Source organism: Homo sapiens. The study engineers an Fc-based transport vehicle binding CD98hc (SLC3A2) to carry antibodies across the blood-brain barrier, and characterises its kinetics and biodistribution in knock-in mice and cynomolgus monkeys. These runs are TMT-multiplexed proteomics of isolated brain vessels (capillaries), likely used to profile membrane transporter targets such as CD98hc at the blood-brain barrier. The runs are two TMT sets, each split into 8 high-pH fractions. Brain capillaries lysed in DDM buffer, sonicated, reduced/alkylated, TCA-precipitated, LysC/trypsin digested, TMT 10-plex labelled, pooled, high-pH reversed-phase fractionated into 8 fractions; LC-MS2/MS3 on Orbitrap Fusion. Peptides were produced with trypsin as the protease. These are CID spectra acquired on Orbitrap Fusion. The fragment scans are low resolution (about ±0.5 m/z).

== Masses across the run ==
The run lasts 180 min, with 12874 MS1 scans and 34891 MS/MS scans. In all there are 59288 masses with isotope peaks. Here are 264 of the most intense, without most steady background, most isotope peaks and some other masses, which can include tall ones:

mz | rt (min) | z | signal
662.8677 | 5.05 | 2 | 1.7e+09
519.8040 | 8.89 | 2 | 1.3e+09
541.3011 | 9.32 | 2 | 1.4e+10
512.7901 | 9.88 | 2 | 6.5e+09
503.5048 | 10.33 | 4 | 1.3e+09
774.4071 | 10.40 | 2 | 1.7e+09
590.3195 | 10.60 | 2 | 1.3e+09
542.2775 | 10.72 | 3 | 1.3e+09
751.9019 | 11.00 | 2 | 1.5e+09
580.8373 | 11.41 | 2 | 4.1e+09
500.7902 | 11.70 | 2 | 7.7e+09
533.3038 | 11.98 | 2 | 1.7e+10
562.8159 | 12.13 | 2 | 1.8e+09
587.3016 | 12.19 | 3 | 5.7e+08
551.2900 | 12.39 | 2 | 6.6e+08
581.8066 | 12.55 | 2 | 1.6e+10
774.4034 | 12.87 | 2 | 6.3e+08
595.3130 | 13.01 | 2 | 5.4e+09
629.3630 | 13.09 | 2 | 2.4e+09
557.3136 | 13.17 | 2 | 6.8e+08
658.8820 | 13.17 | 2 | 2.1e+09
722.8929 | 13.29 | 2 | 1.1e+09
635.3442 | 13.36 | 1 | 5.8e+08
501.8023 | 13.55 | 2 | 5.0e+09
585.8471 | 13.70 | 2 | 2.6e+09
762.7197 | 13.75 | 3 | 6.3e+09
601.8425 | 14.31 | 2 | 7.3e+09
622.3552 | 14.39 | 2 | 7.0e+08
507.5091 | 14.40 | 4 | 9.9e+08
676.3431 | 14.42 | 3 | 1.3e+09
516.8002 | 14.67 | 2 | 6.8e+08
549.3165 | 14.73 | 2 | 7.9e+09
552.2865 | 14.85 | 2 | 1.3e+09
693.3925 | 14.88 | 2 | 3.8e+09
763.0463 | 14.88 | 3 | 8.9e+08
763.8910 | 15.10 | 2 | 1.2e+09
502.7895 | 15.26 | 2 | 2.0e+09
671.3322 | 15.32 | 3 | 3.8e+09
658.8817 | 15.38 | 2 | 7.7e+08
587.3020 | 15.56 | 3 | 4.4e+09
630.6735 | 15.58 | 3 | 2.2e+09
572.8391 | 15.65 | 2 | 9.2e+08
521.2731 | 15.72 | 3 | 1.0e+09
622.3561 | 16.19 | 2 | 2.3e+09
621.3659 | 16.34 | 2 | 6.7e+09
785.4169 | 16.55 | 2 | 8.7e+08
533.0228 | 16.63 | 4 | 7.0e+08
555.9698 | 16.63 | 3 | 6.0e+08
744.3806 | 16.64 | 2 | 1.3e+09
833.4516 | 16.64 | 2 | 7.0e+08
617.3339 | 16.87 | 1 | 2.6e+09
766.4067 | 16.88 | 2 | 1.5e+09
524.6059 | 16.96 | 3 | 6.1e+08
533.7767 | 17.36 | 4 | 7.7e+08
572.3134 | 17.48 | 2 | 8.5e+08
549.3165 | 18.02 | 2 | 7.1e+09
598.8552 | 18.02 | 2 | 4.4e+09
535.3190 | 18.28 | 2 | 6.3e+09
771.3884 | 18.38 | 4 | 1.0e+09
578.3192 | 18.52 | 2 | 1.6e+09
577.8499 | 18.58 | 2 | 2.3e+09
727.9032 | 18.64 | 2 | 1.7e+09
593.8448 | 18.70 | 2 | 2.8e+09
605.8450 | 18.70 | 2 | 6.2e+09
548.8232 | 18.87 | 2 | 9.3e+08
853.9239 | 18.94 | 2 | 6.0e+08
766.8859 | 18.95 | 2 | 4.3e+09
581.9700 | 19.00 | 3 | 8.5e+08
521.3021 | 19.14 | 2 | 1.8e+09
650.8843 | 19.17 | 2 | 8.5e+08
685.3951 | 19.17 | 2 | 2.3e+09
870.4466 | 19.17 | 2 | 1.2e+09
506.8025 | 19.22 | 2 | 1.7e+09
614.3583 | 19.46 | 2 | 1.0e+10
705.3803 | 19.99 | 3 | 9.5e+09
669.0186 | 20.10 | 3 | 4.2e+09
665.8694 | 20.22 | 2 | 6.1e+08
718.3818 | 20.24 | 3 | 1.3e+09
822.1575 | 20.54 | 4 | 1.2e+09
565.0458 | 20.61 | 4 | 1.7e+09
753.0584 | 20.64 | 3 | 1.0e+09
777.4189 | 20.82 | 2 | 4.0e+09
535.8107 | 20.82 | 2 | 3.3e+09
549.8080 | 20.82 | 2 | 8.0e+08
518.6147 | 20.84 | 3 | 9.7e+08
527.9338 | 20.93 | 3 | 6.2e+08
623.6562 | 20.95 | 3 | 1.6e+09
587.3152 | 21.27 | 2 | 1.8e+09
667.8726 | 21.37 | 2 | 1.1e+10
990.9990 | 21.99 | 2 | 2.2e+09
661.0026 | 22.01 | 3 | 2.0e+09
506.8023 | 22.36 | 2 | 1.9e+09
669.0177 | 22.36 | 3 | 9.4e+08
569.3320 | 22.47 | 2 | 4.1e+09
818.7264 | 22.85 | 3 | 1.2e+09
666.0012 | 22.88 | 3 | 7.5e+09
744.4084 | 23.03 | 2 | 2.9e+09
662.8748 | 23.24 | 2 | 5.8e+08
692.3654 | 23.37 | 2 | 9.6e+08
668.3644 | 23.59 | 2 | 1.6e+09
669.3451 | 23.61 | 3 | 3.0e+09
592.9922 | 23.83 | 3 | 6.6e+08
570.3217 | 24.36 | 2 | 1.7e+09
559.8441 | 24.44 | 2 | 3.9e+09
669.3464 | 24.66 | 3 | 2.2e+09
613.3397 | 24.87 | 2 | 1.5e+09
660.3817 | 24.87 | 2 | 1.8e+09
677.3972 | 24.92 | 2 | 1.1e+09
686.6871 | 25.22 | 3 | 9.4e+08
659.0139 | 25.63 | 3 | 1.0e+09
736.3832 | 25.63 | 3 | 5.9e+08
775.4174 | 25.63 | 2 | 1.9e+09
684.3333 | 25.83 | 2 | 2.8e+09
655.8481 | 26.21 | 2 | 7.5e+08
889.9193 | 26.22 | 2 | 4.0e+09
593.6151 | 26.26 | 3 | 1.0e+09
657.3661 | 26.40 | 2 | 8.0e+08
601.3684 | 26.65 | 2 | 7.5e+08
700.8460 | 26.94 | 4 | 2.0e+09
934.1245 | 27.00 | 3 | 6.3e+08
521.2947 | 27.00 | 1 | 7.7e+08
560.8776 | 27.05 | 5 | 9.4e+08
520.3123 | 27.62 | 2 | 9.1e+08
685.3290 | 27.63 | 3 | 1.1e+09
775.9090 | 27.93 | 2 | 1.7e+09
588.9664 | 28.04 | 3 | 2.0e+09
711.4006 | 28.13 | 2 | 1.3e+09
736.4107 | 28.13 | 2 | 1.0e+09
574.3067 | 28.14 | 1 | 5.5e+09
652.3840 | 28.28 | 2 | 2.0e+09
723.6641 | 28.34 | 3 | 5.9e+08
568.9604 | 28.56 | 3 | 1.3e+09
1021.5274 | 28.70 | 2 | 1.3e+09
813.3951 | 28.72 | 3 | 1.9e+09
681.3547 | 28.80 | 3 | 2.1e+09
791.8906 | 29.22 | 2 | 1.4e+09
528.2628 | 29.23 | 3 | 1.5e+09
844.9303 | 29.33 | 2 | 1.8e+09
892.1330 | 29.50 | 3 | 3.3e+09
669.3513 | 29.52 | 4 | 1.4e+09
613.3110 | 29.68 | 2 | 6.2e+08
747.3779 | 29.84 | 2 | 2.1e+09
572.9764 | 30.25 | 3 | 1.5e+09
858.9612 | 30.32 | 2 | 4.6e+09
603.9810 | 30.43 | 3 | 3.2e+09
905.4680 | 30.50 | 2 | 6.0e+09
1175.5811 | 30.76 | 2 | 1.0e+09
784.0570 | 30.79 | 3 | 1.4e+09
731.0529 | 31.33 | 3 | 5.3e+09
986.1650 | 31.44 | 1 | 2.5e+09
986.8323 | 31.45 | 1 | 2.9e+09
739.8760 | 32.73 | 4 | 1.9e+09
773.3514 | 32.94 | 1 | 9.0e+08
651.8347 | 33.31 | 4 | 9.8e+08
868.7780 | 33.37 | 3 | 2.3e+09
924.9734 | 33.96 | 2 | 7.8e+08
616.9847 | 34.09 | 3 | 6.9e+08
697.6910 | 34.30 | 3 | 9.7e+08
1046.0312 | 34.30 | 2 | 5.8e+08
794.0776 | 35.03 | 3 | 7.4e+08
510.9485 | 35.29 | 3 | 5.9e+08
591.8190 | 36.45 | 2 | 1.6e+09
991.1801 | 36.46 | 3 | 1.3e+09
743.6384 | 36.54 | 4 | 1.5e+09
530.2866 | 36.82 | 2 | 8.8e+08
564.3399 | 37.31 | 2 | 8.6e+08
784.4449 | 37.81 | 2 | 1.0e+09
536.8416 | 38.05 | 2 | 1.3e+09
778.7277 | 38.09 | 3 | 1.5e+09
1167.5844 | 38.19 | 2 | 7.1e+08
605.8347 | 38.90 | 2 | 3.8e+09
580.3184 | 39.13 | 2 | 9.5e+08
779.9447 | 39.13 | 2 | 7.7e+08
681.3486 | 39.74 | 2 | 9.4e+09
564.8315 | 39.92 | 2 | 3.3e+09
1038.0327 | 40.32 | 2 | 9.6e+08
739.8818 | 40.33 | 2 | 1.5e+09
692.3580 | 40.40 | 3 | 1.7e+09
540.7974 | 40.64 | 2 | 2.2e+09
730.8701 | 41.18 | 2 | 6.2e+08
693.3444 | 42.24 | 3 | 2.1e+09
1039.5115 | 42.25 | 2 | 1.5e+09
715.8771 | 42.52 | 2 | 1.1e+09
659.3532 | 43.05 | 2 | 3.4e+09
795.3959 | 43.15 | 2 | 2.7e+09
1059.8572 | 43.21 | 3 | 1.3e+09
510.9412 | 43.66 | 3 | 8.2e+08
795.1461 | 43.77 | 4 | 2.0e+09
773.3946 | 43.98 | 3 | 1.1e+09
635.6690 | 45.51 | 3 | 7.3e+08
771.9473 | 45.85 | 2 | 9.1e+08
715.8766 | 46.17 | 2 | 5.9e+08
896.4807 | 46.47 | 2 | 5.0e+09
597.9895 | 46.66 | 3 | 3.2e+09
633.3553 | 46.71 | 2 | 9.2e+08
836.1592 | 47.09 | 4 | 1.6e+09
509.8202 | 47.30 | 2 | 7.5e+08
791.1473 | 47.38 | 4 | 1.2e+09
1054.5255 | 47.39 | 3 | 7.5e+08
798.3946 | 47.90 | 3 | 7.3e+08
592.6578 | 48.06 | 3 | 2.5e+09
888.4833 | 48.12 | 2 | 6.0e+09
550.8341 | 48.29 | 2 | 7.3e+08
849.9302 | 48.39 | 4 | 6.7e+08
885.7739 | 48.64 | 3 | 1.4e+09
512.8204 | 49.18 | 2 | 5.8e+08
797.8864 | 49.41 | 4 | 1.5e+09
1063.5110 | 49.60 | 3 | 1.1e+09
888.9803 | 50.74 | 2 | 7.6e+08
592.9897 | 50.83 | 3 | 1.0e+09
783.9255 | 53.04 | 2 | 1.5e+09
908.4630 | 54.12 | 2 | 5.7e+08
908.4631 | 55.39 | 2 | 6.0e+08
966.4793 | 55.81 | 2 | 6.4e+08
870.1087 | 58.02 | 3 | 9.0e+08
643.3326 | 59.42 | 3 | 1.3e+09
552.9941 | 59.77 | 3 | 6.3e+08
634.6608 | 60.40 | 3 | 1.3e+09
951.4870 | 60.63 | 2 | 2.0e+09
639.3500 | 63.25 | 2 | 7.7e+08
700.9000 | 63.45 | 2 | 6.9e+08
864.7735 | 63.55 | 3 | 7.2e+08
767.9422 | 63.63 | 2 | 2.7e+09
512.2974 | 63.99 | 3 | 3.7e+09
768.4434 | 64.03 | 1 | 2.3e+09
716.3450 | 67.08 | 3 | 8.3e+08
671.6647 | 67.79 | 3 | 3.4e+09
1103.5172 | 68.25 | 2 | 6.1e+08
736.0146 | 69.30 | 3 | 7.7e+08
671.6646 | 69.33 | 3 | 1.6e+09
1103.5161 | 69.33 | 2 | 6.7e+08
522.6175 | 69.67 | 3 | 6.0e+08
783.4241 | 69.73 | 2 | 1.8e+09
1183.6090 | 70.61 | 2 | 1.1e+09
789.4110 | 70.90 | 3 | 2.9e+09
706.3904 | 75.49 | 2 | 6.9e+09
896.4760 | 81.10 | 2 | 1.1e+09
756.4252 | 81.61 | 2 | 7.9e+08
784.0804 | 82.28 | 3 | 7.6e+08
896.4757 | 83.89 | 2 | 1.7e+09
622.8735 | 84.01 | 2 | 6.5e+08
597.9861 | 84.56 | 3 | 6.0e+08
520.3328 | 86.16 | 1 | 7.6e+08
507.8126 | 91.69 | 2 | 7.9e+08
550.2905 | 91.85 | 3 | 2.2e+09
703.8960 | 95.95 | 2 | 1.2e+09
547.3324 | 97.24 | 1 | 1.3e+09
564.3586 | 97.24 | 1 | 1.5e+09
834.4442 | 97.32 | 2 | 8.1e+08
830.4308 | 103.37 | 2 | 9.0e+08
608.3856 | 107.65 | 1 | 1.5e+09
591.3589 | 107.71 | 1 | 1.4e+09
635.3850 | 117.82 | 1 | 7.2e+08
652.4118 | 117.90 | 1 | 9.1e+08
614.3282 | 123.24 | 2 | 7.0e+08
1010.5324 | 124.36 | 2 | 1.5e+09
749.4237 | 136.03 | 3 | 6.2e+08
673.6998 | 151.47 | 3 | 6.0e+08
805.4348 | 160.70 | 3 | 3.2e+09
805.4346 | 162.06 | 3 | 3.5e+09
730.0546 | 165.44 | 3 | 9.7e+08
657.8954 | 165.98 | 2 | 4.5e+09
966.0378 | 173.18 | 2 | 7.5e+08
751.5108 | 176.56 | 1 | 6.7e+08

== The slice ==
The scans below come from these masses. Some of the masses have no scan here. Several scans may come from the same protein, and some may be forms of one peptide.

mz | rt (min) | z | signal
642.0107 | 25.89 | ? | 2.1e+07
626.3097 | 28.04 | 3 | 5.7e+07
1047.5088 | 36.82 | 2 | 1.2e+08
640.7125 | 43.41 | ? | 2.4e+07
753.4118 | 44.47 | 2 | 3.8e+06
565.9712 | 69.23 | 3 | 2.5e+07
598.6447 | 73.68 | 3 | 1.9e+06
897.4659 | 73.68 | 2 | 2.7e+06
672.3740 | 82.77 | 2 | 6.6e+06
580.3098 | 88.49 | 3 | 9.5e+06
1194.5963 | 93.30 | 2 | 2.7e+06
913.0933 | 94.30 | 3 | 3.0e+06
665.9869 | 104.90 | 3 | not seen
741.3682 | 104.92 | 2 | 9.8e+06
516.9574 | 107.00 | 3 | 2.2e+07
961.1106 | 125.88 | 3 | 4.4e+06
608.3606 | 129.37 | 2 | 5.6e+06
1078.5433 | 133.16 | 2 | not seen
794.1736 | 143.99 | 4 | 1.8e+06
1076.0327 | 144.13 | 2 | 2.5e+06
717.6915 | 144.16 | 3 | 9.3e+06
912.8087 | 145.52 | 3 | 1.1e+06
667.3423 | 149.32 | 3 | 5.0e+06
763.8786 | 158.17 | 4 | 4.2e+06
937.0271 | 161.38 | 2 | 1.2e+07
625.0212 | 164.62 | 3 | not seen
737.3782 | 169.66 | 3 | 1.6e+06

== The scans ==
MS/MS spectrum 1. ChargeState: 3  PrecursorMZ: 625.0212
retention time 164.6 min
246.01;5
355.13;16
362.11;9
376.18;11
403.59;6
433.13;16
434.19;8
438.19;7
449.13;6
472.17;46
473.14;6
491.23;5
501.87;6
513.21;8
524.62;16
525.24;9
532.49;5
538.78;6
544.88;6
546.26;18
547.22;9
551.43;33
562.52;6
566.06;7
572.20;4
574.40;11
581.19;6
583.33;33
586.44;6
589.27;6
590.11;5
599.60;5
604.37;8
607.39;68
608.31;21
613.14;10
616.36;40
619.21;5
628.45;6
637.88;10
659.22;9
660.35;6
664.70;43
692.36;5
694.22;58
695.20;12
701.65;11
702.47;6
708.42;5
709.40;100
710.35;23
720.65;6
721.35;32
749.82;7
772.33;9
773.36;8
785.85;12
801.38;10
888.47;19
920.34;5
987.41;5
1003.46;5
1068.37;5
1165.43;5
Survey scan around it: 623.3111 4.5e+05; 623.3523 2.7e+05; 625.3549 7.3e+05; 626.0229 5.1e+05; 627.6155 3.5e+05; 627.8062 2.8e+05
Peptide call: (+229.16)-IESLSDQVLLLEER (90%)
Fragment matches: y3 (433.13) | b2 (472.17) | b2 M+1 (473.14) | b7^2 (501.87) | y4 (546.26) | y4 M+1 (547.22) | b8^2 (551.43) | parent-18^3 (619.21) | y5 (659.22) | b10^2 (664.70) | y12^2 (701.65) | b11^2 (721.35) | y6 (772.33) | b12^2 (785.85)

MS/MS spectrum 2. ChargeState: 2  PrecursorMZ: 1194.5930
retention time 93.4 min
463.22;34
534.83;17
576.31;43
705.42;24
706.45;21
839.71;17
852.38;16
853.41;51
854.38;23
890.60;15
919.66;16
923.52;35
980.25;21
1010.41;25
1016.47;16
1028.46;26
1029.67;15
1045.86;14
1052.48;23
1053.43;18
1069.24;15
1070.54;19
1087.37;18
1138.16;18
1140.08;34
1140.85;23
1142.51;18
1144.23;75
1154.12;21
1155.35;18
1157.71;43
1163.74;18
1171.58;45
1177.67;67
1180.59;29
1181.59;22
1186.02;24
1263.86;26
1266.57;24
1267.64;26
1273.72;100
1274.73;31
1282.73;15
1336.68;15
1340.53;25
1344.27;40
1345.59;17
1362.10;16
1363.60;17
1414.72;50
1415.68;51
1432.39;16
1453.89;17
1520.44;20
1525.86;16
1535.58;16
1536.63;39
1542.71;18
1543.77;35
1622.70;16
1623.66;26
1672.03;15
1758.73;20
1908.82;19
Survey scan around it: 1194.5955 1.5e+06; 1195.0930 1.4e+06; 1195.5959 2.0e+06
Peptide call: QTTVSNSQQAYQEAFEISK(+229.16) (99%)
Fragment matches: y2 (463.22) | y3 (576.31) | y4 (705.42) | y5 (852.38) | y6 (923.52) | b10-17 (1028.46) | y7 (1052.48) | y7 M+1 (1053.43) | y8 (1180.59) | y8 M+1 (1181.59) | b12 (1336.68) | y10 (1414.72) | y10 M+1 (1415.68) | b14 (1536.63) | y11 (1542.71) | b17-17 (1908.82)

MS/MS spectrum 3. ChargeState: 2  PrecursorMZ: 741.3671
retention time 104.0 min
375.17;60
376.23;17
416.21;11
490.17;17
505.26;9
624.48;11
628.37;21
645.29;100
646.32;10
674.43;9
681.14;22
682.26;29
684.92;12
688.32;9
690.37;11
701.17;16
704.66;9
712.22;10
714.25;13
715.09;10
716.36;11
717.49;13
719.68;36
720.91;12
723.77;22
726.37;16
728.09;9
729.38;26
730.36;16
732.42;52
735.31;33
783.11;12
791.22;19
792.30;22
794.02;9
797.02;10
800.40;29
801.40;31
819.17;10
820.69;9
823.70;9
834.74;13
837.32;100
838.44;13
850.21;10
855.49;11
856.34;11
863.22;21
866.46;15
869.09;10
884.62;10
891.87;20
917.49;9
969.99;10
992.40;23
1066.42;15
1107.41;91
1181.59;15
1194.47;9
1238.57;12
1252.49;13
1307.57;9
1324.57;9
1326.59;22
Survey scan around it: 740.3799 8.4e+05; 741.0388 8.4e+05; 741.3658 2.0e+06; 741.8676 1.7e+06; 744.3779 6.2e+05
Peptide call: (+229.16)-WNDFAEDSLR (99%)
Fragment matches: y3 (375.17) | y3 M+1 (376.23) | b1 (416.21) | y4 (490.17) | b3 (645.29) | b3 M+1 (646.32) | y6 (690.37) | parent-18^2 (732.42) | b4 (792.30) | y7 (837.32) | y7 M+1 (838.44) | b6 (992.40) | y9 (1066.42) | b7 (1107.41) | b8 (1194.47) | b9 (1307.57)

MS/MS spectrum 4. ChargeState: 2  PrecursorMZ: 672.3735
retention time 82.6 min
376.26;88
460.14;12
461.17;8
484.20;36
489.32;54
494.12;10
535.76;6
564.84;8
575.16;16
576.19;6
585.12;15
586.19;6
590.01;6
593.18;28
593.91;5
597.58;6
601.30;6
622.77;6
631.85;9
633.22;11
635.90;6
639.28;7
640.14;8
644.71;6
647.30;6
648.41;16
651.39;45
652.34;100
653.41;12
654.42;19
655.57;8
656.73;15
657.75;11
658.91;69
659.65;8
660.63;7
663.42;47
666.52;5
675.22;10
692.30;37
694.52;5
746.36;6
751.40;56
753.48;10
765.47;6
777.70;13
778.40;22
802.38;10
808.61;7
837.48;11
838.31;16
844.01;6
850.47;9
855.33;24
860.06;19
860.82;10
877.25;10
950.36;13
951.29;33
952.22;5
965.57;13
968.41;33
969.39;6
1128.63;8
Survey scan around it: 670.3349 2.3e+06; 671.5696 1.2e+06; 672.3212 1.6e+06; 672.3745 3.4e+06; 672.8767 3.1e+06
Peptide call: NTYDVVYLK(+229.16) (99%)
Fragment matches: y1 (376.26) | y2 (489.32) | b4 (494.12) | y7^2 (564.84) | b5-18 (575.16) | b5 (593.18) | y3 (652.34) | y3 M+1 (653.41) | parent-18^2 (663.42) | b6-17 (675.22) | b6 (692.30) | y4 (751.40) | b7-17 (838.31) | y5 (850.47) | b7 (855.33) | b8-18 (950.36) | y6 (965.57) | b8 (968.41) | b8 M+1 (969.39) | y7 (1128.63)

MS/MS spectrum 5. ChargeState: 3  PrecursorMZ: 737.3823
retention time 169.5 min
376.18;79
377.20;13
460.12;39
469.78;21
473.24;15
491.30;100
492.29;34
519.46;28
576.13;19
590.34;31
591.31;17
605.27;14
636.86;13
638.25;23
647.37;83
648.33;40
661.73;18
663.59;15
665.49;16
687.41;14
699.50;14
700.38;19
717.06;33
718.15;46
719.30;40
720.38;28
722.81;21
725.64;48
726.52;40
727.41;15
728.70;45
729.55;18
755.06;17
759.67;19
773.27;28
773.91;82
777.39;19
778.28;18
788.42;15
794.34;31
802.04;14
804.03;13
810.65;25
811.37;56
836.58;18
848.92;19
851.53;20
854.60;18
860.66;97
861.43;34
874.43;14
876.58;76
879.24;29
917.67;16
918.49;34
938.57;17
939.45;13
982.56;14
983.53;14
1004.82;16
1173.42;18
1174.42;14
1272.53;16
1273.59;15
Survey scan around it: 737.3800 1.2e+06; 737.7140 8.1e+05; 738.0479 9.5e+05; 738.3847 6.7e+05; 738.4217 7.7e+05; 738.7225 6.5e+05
Peptide call: DLDGNGYPDLIVGSFGVDK(+229.16) (90%)
Fragment matches: y1 (376.18) | y1 M+1 (377.20) | y7^2 (469.78) | y2-18 (473.24) | y2 (491.30) | y2 M+1 (492.29) | y8^2 (519.46) | y9^2 (576.13) | y3 (590.34) | b12^2 (636.86) | y4 (647.37) | y4 M+1 (648.33) | b13^2 (665.49) | y5-17 (777.39) | y5 (794.34) | b16-18^2 (802.04) | b16^2 (811.37) | y14^2 (848.92) | b17-18^2 (851.53) | b17^2 (860.66) | y7 (938.57) | b11 (1173.42) | b11 M+1 (1174.42) | b12 (1272.53) | b12 M+1 (1273.59)

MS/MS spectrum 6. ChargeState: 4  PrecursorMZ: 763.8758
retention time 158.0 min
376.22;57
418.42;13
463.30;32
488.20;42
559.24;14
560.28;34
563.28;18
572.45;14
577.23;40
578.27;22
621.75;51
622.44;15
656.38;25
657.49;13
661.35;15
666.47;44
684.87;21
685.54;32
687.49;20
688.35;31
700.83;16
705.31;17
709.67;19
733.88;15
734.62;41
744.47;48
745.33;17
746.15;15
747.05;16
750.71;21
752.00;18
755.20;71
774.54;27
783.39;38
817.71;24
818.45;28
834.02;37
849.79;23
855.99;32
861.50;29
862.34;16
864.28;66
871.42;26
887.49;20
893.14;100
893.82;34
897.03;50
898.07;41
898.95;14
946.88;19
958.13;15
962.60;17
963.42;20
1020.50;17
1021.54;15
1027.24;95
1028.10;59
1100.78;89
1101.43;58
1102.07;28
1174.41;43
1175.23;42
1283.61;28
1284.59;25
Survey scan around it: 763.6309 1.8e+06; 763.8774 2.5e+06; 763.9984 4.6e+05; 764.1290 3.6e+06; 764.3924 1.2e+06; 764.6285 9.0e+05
Peptide call: (+229.16)-GN(+0.98)SSESIEAIREYEEEFFQNSK(+229.16) (30%); (+229.16)-GNSSESIEAIREYEEEFFQNSK(+229.16) as its M+1 isotope (15%); (+229.16)-GNSSESIEAIR(+0.98)EYEEEFFQNSK(+229.16) (5%)
Fragment matches (top candidate): y1 (376.22) | y2 (463.30) | b4-17 or y3-18 (559.24) | y3 (577.23) | y4 or b5 (705.31) | b13^2 (834.02) | b15^2 (963.42) | b16^2 (1027.24) | b17^2 (1100.78) | b18^2 or y17^2 (1174.41)

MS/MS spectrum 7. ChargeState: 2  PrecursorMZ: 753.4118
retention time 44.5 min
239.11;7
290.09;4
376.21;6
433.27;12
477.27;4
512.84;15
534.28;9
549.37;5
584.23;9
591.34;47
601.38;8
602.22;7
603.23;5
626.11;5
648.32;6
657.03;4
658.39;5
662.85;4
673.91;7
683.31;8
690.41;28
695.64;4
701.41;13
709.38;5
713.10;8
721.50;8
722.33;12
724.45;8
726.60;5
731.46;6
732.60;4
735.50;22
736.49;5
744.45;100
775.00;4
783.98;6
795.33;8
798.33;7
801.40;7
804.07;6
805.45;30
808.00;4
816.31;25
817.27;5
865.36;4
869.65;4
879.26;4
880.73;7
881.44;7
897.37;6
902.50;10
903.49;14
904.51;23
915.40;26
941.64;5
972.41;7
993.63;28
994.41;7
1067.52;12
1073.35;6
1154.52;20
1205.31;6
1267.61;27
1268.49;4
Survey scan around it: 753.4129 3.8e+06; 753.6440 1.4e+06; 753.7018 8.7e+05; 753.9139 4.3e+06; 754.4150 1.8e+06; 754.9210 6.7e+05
Peptide call: HTLSYVDVGTGK(+229.16) (99%)
Fragment matches: b2 (239.11) | y1 (376.21) | y2 (433.27) | y3 (534.28) | b5-18 (584.23) | y4 (591.34) | b5 (602.22) | b6-18 (683.31) | y5 (690.41) | b6 (701.41) | parent-18^2 (744.45) | b7-18 (798.33) | y6 (805.45) | b7 (816.31) | b7 M+1 (817.27) | b8-18 (897.37) | y7 (904.51) | b8 (915.40) | b9 (972.41) | y8 (1067.52) | b10 (1073.35) | y9 (1154.52) | y10 (1267.61) | y10 M+1 (1268.49)

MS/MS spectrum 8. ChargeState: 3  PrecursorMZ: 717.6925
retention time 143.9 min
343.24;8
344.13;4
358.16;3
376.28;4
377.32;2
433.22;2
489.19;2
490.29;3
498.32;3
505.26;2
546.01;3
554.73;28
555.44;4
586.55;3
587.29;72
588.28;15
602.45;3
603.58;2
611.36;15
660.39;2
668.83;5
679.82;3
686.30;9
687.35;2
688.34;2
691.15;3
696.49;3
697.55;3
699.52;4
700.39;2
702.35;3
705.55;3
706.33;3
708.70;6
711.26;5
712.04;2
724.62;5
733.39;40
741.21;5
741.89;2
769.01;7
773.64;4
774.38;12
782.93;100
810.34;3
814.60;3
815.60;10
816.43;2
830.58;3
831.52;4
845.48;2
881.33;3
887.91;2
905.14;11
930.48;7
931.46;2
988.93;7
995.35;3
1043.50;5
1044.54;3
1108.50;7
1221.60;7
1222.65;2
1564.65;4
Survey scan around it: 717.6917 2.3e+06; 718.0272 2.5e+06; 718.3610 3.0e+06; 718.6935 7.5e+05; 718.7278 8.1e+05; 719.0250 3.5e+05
Peptide call: (+229.16)-GSM(+15.99)SDSANILDEVPFPAR (99%)
Fragment matches: y3 (343.24) | y4 (490.29) | b9^2 (554.73) | y5 (587.29) | y5 M+1 (588.28) | b10^2 (611.36) | b11^2 (668.83) | y6 (686.30) | y6 M+1 (687.35) | b12^2 (733.39) | b13^2 (782.93) | b6 (810.34) | y7 or y15^2 (815.60) | b14^2 (831.52) | b7 (881.33) | b15^2 (905.14) | y8 (930.48) | y8 M+1 (931.46) | b17^2 (988.93) | b8 (995.35) | y9 (1043.50) | y9 M+1 (1044.54) | b9 (1108.50) | b10 (1221.60) | b10 M+1 (1222.65) | b13 (1564.65)

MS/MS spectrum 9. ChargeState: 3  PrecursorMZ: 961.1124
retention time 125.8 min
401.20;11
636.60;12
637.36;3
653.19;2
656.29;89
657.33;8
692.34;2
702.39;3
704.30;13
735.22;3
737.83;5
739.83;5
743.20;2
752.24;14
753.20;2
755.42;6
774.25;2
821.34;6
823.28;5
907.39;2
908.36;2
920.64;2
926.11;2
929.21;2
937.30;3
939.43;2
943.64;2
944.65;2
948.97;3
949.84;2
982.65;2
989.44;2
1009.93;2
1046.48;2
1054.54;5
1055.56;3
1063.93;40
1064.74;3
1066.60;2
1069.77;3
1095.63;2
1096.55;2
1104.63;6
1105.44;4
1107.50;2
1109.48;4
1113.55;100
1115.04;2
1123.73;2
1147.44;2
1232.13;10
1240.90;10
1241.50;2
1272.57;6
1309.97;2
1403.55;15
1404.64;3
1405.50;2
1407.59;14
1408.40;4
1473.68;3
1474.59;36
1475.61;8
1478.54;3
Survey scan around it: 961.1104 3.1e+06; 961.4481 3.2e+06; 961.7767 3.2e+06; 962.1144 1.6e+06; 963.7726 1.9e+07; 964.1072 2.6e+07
Peptide call: (+229.16)-YADIESSNYMAPYDNYVPSAPER (99%)
Fragment matches: y3 (401.20) | y6 (656.29) | y6 M+1 (657.33) | b4 (692.34) | y12^2 (704.30) | b11^2 (737.83) | y13^2 (739.83) | y7 (755.42) | b5 (821.34) | b16^2 (1063.93) | b17-18^2 (1104.63) | b8 (1109.48) | b17^2 (1113.55) | y10 (1147.44) | b20-18^2 (1232.13) | b20^2 (1240.90) | b9 (1272.57) | b10 (1403.55) | b10 M+1 (1404.64) | y12 (1407.59) | y12 M+1 (1408.40) | b11 (1474.59) | b11 M+1 (1475.61) | y13 (1478.54)

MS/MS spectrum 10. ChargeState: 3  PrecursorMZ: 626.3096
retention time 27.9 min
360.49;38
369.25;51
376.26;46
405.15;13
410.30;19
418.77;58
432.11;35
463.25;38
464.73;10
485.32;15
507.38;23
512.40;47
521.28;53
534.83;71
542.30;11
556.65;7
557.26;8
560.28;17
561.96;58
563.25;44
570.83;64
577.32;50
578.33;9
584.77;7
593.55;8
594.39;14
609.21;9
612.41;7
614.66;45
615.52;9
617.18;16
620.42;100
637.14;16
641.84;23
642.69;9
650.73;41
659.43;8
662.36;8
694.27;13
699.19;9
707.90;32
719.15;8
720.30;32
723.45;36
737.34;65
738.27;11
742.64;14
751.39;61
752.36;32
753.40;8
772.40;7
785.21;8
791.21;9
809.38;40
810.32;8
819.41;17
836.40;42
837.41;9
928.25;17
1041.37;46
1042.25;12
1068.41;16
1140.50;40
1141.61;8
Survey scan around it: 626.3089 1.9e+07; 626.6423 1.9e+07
Peptide call: FNAHGDANTIVC(+57.02)NSK(+229.16) (99%)
Fragment matches: y4^2 (369.25) | y1 (376.26) | b8-18^2 (405.15) | y5^2 (418.77) | y2 (463.25) | b9^2 (464.73) | b10^2 (521.28) | y3-17 (560.28) | b11^2 (570.83) | y3 (577.32) | y3 M+1 (578.33) | parent-18^3 (620.42) | b12-18^2 (641.84) | b12^2 (650.73) | b13^2 (707.90) | y4 (737.34) | y4 M+1 (738.27) | b14^2 (751.39) | y5-17 (819.41) | y5 (836.40) | y5 M+1 (837.41) | b9 (928.25) | b10 (1041.37) | b10 M+1 (1042.25) | b11 (1140.50) | b11 M+1 (1141.61)

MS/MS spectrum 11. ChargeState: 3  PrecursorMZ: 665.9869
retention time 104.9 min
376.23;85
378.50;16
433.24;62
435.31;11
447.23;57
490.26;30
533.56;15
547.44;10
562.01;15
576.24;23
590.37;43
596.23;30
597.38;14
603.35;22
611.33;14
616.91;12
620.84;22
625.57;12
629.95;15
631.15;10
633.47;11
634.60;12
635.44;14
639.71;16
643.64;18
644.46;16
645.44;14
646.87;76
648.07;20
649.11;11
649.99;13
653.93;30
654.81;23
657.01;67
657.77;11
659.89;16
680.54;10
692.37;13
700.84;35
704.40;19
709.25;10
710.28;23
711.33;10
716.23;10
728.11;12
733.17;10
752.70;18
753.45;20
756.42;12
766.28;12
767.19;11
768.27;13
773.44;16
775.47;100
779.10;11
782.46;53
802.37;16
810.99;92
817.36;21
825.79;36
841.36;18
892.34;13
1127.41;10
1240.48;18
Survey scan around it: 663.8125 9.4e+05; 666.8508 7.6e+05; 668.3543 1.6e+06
Peptide call: DYNVYTHSFLC(+57.02)YGK(+229.16) (99%)
Fragment matches: y1 (376.23) | y2 (433.24) | y5^2 (435.31) | b7^2 (447.23) | y3 (596.23) | y3 M+1 (597.38) | b10^2 or y8^2 (620.84) | b11^2 (700.84) | y10^2 (752.70) | y4 or b6 (756.42) | b12-18^2 (773.44) | b12^2 (782.46) | b13^2 (810.99) | b9 (1127.41) | b10 or y8 (1240.48)

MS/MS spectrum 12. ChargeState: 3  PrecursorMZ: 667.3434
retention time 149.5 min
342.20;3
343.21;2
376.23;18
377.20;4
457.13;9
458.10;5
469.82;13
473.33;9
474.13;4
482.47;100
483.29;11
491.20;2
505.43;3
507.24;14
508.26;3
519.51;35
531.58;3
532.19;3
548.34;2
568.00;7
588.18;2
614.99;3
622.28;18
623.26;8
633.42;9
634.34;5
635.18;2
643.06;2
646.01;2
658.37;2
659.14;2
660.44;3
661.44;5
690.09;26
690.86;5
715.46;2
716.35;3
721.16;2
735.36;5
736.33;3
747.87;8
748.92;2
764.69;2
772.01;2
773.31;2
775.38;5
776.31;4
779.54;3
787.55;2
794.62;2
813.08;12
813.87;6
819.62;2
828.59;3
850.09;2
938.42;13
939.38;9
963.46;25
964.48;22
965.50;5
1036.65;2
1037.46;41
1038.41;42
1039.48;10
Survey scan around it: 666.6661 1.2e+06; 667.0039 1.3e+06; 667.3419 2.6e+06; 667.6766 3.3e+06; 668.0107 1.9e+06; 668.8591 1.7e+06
Peptide call: (+229.16)-DESVDYVPMLDMK(+229.16) (99%)
Fragment matches: y1 (376.23) | y1 M+1 (377.20) | b2-17 (457.13) | b6^2 (469.82) | y6-18^2 (473.33) | y6^2 (482.47) | y2 (507.24) | y2 M+1 (508.26) | b7^2 (519.51) | y3 (622.28) | y3 M+1 (623.26) | b9^2 (633.42) | b4 (660.44) | b10^2 (690.09) | y4 (735.36) | b5 (775.38) | b12^2 (813.08) | y12^2 (828.59) | b6 (938.42) | b6 M+1 (939.38) | y6 (963.46) | b7 (1037.46)

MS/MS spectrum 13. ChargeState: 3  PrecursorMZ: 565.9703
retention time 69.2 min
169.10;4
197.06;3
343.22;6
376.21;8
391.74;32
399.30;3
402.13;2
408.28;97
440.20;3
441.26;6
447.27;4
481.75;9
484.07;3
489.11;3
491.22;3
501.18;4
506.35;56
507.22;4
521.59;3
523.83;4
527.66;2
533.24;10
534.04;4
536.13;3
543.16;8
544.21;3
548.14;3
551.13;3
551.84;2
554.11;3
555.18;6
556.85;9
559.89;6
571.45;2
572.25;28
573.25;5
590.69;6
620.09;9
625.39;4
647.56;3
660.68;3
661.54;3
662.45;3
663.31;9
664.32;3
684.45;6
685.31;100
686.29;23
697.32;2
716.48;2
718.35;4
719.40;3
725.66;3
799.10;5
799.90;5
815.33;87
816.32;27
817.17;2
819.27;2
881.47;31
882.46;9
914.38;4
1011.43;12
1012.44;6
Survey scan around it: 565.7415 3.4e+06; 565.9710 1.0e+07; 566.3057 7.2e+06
Peptide call: (+229.16)-GDVALPVPYDHQR (99%)
Fragment matches: b6^2 (391.74) | b2 (402.13) | y6^2 (408.28) | y3 (440.20) | b7^2 (441.26) | b3 (501.18) | y8^2 (506.35) | y4 (555.18) | b4 (572.25) | b4 M+1 (573.25) | b10-18^2 (620.09) | b5 (685.31) | b5 M+1 (686.29) | y5 (718.35) | y6 (815.33) | y6 M+1 (816.32) | b7 (881.47) | b7 M+1 (882.46) | y7 (914.38) | y8 (1011.43) | y8 M+1 (1012.44)

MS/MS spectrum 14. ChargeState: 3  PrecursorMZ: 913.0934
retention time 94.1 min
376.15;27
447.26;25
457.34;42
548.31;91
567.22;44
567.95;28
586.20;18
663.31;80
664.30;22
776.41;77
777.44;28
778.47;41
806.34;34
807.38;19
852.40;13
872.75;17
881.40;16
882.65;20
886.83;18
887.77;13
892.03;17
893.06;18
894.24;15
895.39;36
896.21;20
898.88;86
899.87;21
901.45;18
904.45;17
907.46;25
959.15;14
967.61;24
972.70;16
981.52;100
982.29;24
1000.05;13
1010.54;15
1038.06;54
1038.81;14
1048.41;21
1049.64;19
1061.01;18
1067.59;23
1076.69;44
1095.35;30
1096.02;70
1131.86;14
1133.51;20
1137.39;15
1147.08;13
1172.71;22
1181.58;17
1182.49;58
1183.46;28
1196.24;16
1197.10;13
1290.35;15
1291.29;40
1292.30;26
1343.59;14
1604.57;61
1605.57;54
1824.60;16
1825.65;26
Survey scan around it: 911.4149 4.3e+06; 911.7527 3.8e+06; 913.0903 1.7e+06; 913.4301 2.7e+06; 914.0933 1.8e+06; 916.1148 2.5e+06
Peptide call: (+229.16)-VQEGYTC(+57.02)DC(+57.02)FDGYHLDTAK(+229.16) (99%)
Fragment matches: y1 (376.15) | y2 (447.26) | b2 or y6^2 (457.34) | y3 (548.31) | y8^2 (567.22) | b3 (586.20) | y4 (663.31) | y4 M+1 (664.30) | y5 (776.41) | y5 M+1 (777.44) | y11^2 (778.47) | b5 (806.34) | b5 M+1 (807.38) | b6 (907.46) | b14^2 (981.52) | b15^2 (1038.06) | y15^2 (1048.41) | b7 or y16-18^2 (1067.59) | y16^2 or y7 (1076.69) | b16^2 (1095.35) | y8 (1133.51) | b17-17^2 or b17-18^2 (1137.39) | b18^2 (1181.58) | b8 (1182.49) | b8 M+1 (1183.46) | b11 (1604.57) | b11 M+1 (1605.57) | b13 (1824.60)

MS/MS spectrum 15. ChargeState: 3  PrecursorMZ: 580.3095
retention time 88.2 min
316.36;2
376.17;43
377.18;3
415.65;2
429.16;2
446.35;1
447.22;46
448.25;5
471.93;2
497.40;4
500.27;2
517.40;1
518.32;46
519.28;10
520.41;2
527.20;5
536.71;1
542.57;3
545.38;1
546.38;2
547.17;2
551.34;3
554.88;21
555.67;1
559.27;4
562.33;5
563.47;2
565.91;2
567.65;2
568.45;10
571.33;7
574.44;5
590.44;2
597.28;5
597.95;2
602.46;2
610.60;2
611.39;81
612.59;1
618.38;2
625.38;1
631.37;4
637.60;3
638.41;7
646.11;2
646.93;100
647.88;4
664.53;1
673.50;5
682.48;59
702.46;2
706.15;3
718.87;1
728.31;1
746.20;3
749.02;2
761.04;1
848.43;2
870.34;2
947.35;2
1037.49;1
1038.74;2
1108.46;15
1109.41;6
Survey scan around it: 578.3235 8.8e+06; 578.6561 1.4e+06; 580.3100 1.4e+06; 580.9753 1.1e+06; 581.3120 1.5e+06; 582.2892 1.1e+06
Peptide call: NSTTDQVYQAIAAK(+229.16) (99%)
Fragment matches: y1 (376.17) | y1 M+1 (377.18) | y2 (447.22) | y2 M+1 (448.25) | y7^2 (497.40) | y3-18 (500.27) | y3 (518.32) | b10^2 (554.88) | y4 (631.37) | b12^2 (646.93) | b13^2 (682.48) | y5 (702.46) | b7 (746.20) | b10 (1108.46) | b10 M+1 (1109.41)

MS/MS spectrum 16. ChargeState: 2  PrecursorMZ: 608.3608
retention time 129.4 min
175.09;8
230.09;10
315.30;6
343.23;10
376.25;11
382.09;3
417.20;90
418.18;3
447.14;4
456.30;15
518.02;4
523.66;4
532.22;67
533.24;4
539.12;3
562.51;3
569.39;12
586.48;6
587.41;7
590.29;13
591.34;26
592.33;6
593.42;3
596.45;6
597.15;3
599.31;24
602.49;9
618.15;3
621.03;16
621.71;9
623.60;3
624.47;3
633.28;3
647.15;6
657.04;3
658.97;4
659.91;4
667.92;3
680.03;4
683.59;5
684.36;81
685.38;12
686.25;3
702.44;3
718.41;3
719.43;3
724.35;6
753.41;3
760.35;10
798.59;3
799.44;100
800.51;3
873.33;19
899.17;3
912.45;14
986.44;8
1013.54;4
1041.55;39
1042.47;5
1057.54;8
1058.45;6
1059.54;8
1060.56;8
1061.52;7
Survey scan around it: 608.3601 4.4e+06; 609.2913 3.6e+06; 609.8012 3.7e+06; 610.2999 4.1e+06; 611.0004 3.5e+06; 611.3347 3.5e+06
Peptide call: none found

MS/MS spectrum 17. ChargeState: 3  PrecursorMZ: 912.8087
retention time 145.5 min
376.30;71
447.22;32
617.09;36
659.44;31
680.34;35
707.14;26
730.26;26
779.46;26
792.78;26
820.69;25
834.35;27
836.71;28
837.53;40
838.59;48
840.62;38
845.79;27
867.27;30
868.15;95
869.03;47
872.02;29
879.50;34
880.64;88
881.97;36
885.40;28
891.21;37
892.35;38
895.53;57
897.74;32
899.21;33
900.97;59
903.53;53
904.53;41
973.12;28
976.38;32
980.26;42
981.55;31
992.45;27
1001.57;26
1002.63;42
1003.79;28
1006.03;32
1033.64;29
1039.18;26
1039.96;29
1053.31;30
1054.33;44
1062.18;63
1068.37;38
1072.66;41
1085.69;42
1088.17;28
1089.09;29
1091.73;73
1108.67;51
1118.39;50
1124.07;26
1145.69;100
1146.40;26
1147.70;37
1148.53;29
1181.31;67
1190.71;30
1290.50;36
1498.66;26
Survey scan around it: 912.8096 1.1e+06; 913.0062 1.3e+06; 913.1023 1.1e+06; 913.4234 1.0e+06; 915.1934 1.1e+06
Peptide call: (+229.16)-IVNDDQSFYADVHVEDGLIK(+229.16) as its M+1 isotope (45%); (+229.16)-IVNDDQ(+0.98)SFYADVHVEDGLIK(+229.16) (15%)
Fragment matches (top candidate): y1 (376.30) | y4 (659.44) | y13^2 (868.15) | y6-18 (885.40) | y6 (903.53) | b15^2 (981.55) | b7 (1001.57) | y7 (1002.63) | y7 M+1 (1003.79) | b16^2 (1039.18) | b18^2 (1124.07) | y18^2 (1147.70)

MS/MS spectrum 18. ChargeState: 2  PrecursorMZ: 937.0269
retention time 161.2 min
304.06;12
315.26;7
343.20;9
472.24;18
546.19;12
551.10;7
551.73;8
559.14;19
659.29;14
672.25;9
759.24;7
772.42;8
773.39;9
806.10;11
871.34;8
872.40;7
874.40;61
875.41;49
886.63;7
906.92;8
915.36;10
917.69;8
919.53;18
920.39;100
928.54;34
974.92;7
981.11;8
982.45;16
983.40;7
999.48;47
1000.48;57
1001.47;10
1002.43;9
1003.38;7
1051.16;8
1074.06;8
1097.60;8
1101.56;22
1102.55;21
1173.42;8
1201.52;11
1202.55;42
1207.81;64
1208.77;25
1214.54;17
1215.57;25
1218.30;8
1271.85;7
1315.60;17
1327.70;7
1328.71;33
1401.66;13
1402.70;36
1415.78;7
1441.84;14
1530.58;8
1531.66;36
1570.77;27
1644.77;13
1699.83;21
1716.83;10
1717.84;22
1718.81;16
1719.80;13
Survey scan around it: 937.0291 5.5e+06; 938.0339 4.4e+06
Same neutral mass as scan 1, at another charge, but 3 min earlier. The peaks in common include scan 1's b2, y4, y5 and y6.
Peptide call: (+229.16)-IESLSDQVLLLEER (99%)
Fragment matches: y2 (304.06) | a1 (315.26) | b1 (343.20) | b2 (472.24) | y4 (546.19) | b3 (559.14) | y5 (659.29) | b4 (672.25) | b5 (759.24) | y6 (772.42) | y7 (871.34) | b6 (874.40) | y8-17 (982.45) | y8-17 M+1 (983.40) | y8 (999.48) | y9-17 (1097.60) | b8 (1101.56) | y10 (1201.52) | b9 (1214.54) | b10 (1327.70) | y12 (1401.66) | y13 (1530.58)

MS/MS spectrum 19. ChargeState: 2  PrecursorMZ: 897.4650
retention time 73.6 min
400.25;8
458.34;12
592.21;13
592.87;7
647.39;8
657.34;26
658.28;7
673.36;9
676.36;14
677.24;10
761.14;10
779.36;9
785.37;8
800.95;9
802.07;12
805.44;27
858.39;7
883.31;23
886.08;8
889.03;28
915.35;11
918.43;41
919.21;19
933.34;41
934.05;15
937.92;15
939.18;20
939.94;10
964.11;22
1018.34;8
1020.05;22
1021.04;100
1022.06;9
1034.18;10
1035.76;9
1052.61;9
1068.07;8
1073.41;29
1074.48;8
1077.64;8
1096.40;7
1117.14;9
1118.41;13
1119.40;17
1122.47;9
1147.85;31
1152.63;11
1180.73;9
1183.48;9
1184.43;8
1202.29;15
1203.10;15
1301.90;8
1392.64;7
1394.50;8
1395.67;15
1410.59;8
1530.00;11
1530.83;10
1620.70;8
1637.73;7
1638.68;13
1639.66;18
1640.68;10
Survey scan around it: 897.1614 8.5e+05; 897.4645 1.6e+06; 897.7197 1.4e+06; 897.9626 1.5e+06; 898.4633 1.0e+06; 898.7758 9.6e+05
Peptide call: (+229.16)-GISGEQSTEGSFPLR (90%)
Fragment matches: b2 (400.25) | b5 (673.36) | y6 (676.36) | y7 (805.44) | b9 (1118.41) | b12-17 (1392.64) | y13 (1394.50)

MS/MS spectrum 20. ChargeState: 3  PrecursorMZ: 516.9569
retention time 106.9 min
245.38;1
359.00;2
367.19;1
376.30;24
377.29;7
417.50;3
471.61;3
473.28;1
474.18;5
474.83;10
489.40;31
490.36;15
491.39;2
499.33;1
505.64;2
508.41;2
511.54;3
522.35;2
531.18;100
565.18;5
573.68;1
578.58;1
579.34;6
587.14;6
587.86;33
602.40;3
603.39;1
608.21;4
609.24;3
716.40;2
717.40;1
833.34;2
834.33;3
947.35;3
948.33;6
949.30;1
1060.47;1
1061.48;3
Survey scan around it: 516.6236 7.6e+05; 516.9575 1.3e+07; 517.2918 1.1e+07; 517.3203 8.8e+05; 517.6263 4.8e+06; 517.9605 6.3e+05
Peptide call: MK(+229.16)LTEDPEK(+229.16) (55%); (+229.16)-DEDSAEALLK(+229.16) (20%)
Fragment matches (top candidate): y1 (376.30) | y1 M+1 (377.29) | b2 (489.40) | y7^2 (531.18)

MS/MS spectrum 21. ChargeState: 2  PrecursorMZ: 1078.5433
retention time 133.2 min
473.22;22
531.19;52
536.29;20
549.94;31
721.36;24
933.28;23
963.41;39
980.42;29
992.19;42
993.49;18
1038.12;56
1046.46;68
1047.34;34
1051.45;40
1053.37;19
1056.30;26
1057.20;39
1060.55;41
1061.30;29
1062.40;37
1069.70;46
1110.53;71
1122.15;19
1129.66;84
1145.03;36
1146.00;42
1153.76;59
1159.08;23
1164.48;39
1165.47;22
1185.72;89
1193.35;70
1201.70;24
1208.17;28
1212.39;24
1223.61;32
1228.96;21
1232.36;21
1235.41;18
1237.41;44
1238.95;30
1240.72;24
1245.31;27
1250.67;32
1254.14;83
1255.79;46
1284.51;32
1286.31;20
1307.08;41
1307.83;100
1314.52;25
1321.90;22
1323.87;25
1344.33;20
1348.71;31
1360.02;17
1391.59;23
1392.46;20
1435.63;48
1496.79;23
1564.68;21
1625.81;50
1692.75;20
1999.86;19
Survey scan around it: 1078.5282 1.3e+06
Peptide call: (+229.16)-DADEC(+57.02)LLFGQEIC(+57.02)K(+229.16) (99%)
Fragment matches: b3 (531.19) | y2 (536.29) | b6 (933.28) | y6 (963.41) | b7 (1046.46) | b7 M+1 (1047.34) | parent-18^2 (1069.70) | y7 (1110.53) | y8 (1223.61) | b9 (1250.67) | y10 (1496.79) | y11 (1625.81)

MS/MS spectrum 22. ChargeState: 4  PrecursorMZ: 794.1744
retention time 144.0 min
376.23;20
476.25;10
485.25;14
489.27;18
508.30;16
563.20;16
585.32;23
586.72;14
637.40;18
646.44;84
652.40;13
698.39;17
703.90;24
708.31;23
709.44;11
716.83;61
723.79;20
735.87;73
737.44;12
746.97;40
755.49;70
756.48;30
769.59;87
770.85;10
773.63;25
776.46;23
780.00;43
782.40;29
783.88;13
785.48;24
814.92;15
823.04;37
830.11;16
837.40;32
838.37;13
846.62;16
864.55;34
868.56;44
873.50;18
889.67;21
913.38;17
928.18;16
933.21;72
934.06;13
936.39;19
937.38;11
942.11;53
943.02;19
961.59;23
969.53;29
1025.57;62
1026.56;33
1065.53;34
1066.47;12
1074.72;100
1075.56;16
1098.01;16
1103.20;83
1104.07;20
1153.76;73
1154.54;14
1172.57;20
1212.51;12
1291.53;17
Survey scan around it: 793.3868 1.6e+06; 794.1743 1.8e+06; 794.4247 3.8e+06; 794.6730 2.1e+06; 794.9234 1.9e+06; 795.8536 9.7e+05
Peptide call: (+229.16)-LLELGITGPEGHVLSHPEEVEAEAVYR (99%)
Fragment matches: y4 (508.30) | b3 (585.32) | y5 (637.40) | y11^2 (646.44) | b4 (698.39) | y6 (708.31) | y6 M+1 (709.44) | y19^3 (716.83) | y20^3 (735.87) | b5-18 (737.44) | b19^3 (746.97) | b5 (755.49) | b5 M+1 (756.48) | y21^3 (769.59) | b13^2 (773.63) | b20^3 (780.00) | y14^2 (814.92) | b21^3 (823.04) | b14^2 (830.11) | y7 (837.40) | y7 M+1 (838.37) | y15^2 (864.55) | b6 (868.56) | b15^2 (873.50) | y16^2 or b16-18^2 (933.21) | y8 (936.39) | y8 M+1 (937.38) | b16^2 (942.11) | y17^2 (961.59) | b7 (969.53) | y9 (1065.53) | y9 M+1 (1066.47) | y19^2 (1074.72) | y20^2 (1103.20) | y21^2 (1153.76) | y11 (1291.53)

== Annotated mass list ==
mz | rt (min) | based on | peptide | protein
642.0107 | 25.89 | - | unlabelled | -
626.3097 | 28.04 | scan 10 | FNAHGDANTIVC(+57.02)NSK(+229.16) | LGALS1
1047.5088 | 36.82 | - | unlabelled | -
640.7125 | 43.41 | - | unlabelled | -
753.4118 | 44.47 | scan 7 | HTLSYVDVGTGK(+229.16) | SDHA
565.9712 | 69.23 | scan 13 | (+229.16)-GDVALPVPYDHQR | PDGFRB
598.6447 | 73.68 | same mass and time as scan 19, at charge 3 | (+229.16)-GISGEQSTEGSFPLR | LTBP1
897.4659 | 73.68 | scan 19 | (+229.16)-GISGEQSTEGSFPLR | LTBP1
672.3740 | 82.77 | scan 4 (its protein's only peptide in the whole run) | NTYDVVYLK(+229.16) | DLG4 (rests on one peptide)
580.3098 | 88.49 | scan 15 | NSTTDQVYQAIAAK(+229.16) | SNX27
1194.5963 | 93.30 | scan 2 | QTTVSNSQQAYQEAFEISK(+229.16) | YWHAB
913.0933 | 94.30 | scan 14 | (+229.16)-VQEGYTC(+57.02)DC(+57.02)FDGYHLDTAK(+229.16) | LTBP1
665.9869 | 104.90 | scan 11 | DYNVYTHSFLC(+57.02)YGK(+229.16) | ENTPD1
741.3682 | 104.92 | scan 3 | (+229.16)-WNDFAEDSLR | OPA1
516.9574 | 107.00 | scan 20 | MK(+229.16)LTEDPEK(+229.16) (uncertain) | NAPRT, if the peptide is right
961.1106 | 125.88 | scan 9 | (+229.16)-YADIESSNYMAPYDNYVPSAPER | PDGFRB
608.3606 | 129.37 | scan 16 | unlabelled | -
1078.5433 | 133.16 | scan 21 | (+229.16)-DADEC(+57.02)LLFGQEIC(+57.02)K(+229.16) | LTBP1
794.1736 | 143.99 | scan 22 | (+229.16)-LLELGITGPEGHVLSHPEEVEAEAVYR | DPYSL4
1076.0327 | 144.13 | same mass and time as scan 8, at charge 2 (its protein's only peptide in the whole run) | (+229.16)-GSM(+15.99)SDSANILDEVPFPAR | MLC1 (rests on one peptide)
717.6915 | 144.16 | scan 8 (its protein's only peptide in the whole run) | (+229.16)-GSM(+15.99)SDSANILDEVPFPAR | MLC1 (rests on one peptide)
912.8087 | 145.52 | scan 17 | (+229.16)-IVNDDQSFYADVHVEDGLIK(+229.16) as its M+1 isotope (only a guess) | DPYSL4, if the peptide is right
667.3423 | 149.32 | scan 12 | (+229.16)-DESVDYVPMLDMK(+229.16) | PDGFRB
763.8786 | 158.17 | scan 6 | (+229.16)-GN(+0.98)SSESIEAIREYEEEFFQNSK(+229.16) (only a guess) | OPA1, if the peptide is right
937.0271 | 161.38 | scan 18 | (+229.16)-IESLSDQVLLLEER | EGFL8
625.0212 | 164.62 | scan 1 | (+229.16)-IESLSDQVLLLEER | EGFL8
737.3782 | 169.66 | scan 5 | DLDGNGYPDLIVGSFGVDK(+229.16) | ITGA5

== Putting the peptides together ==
- Scans 9, 12 and 13: 3 peptides of Platelet-derived growth factor receptor beta (PDGFRB, P09619). These scans cover residues 165-177, 746-758 and 763-785 of its 1106 residues.
- Scans 14, 19 and 21: 3 peptides of Latent-transforming growth factor beta-binding protein 1 (LTBP1, Q14766). These scans cover residues 319-333, 1424-1437 and 1639-1657 of its 1721 residues.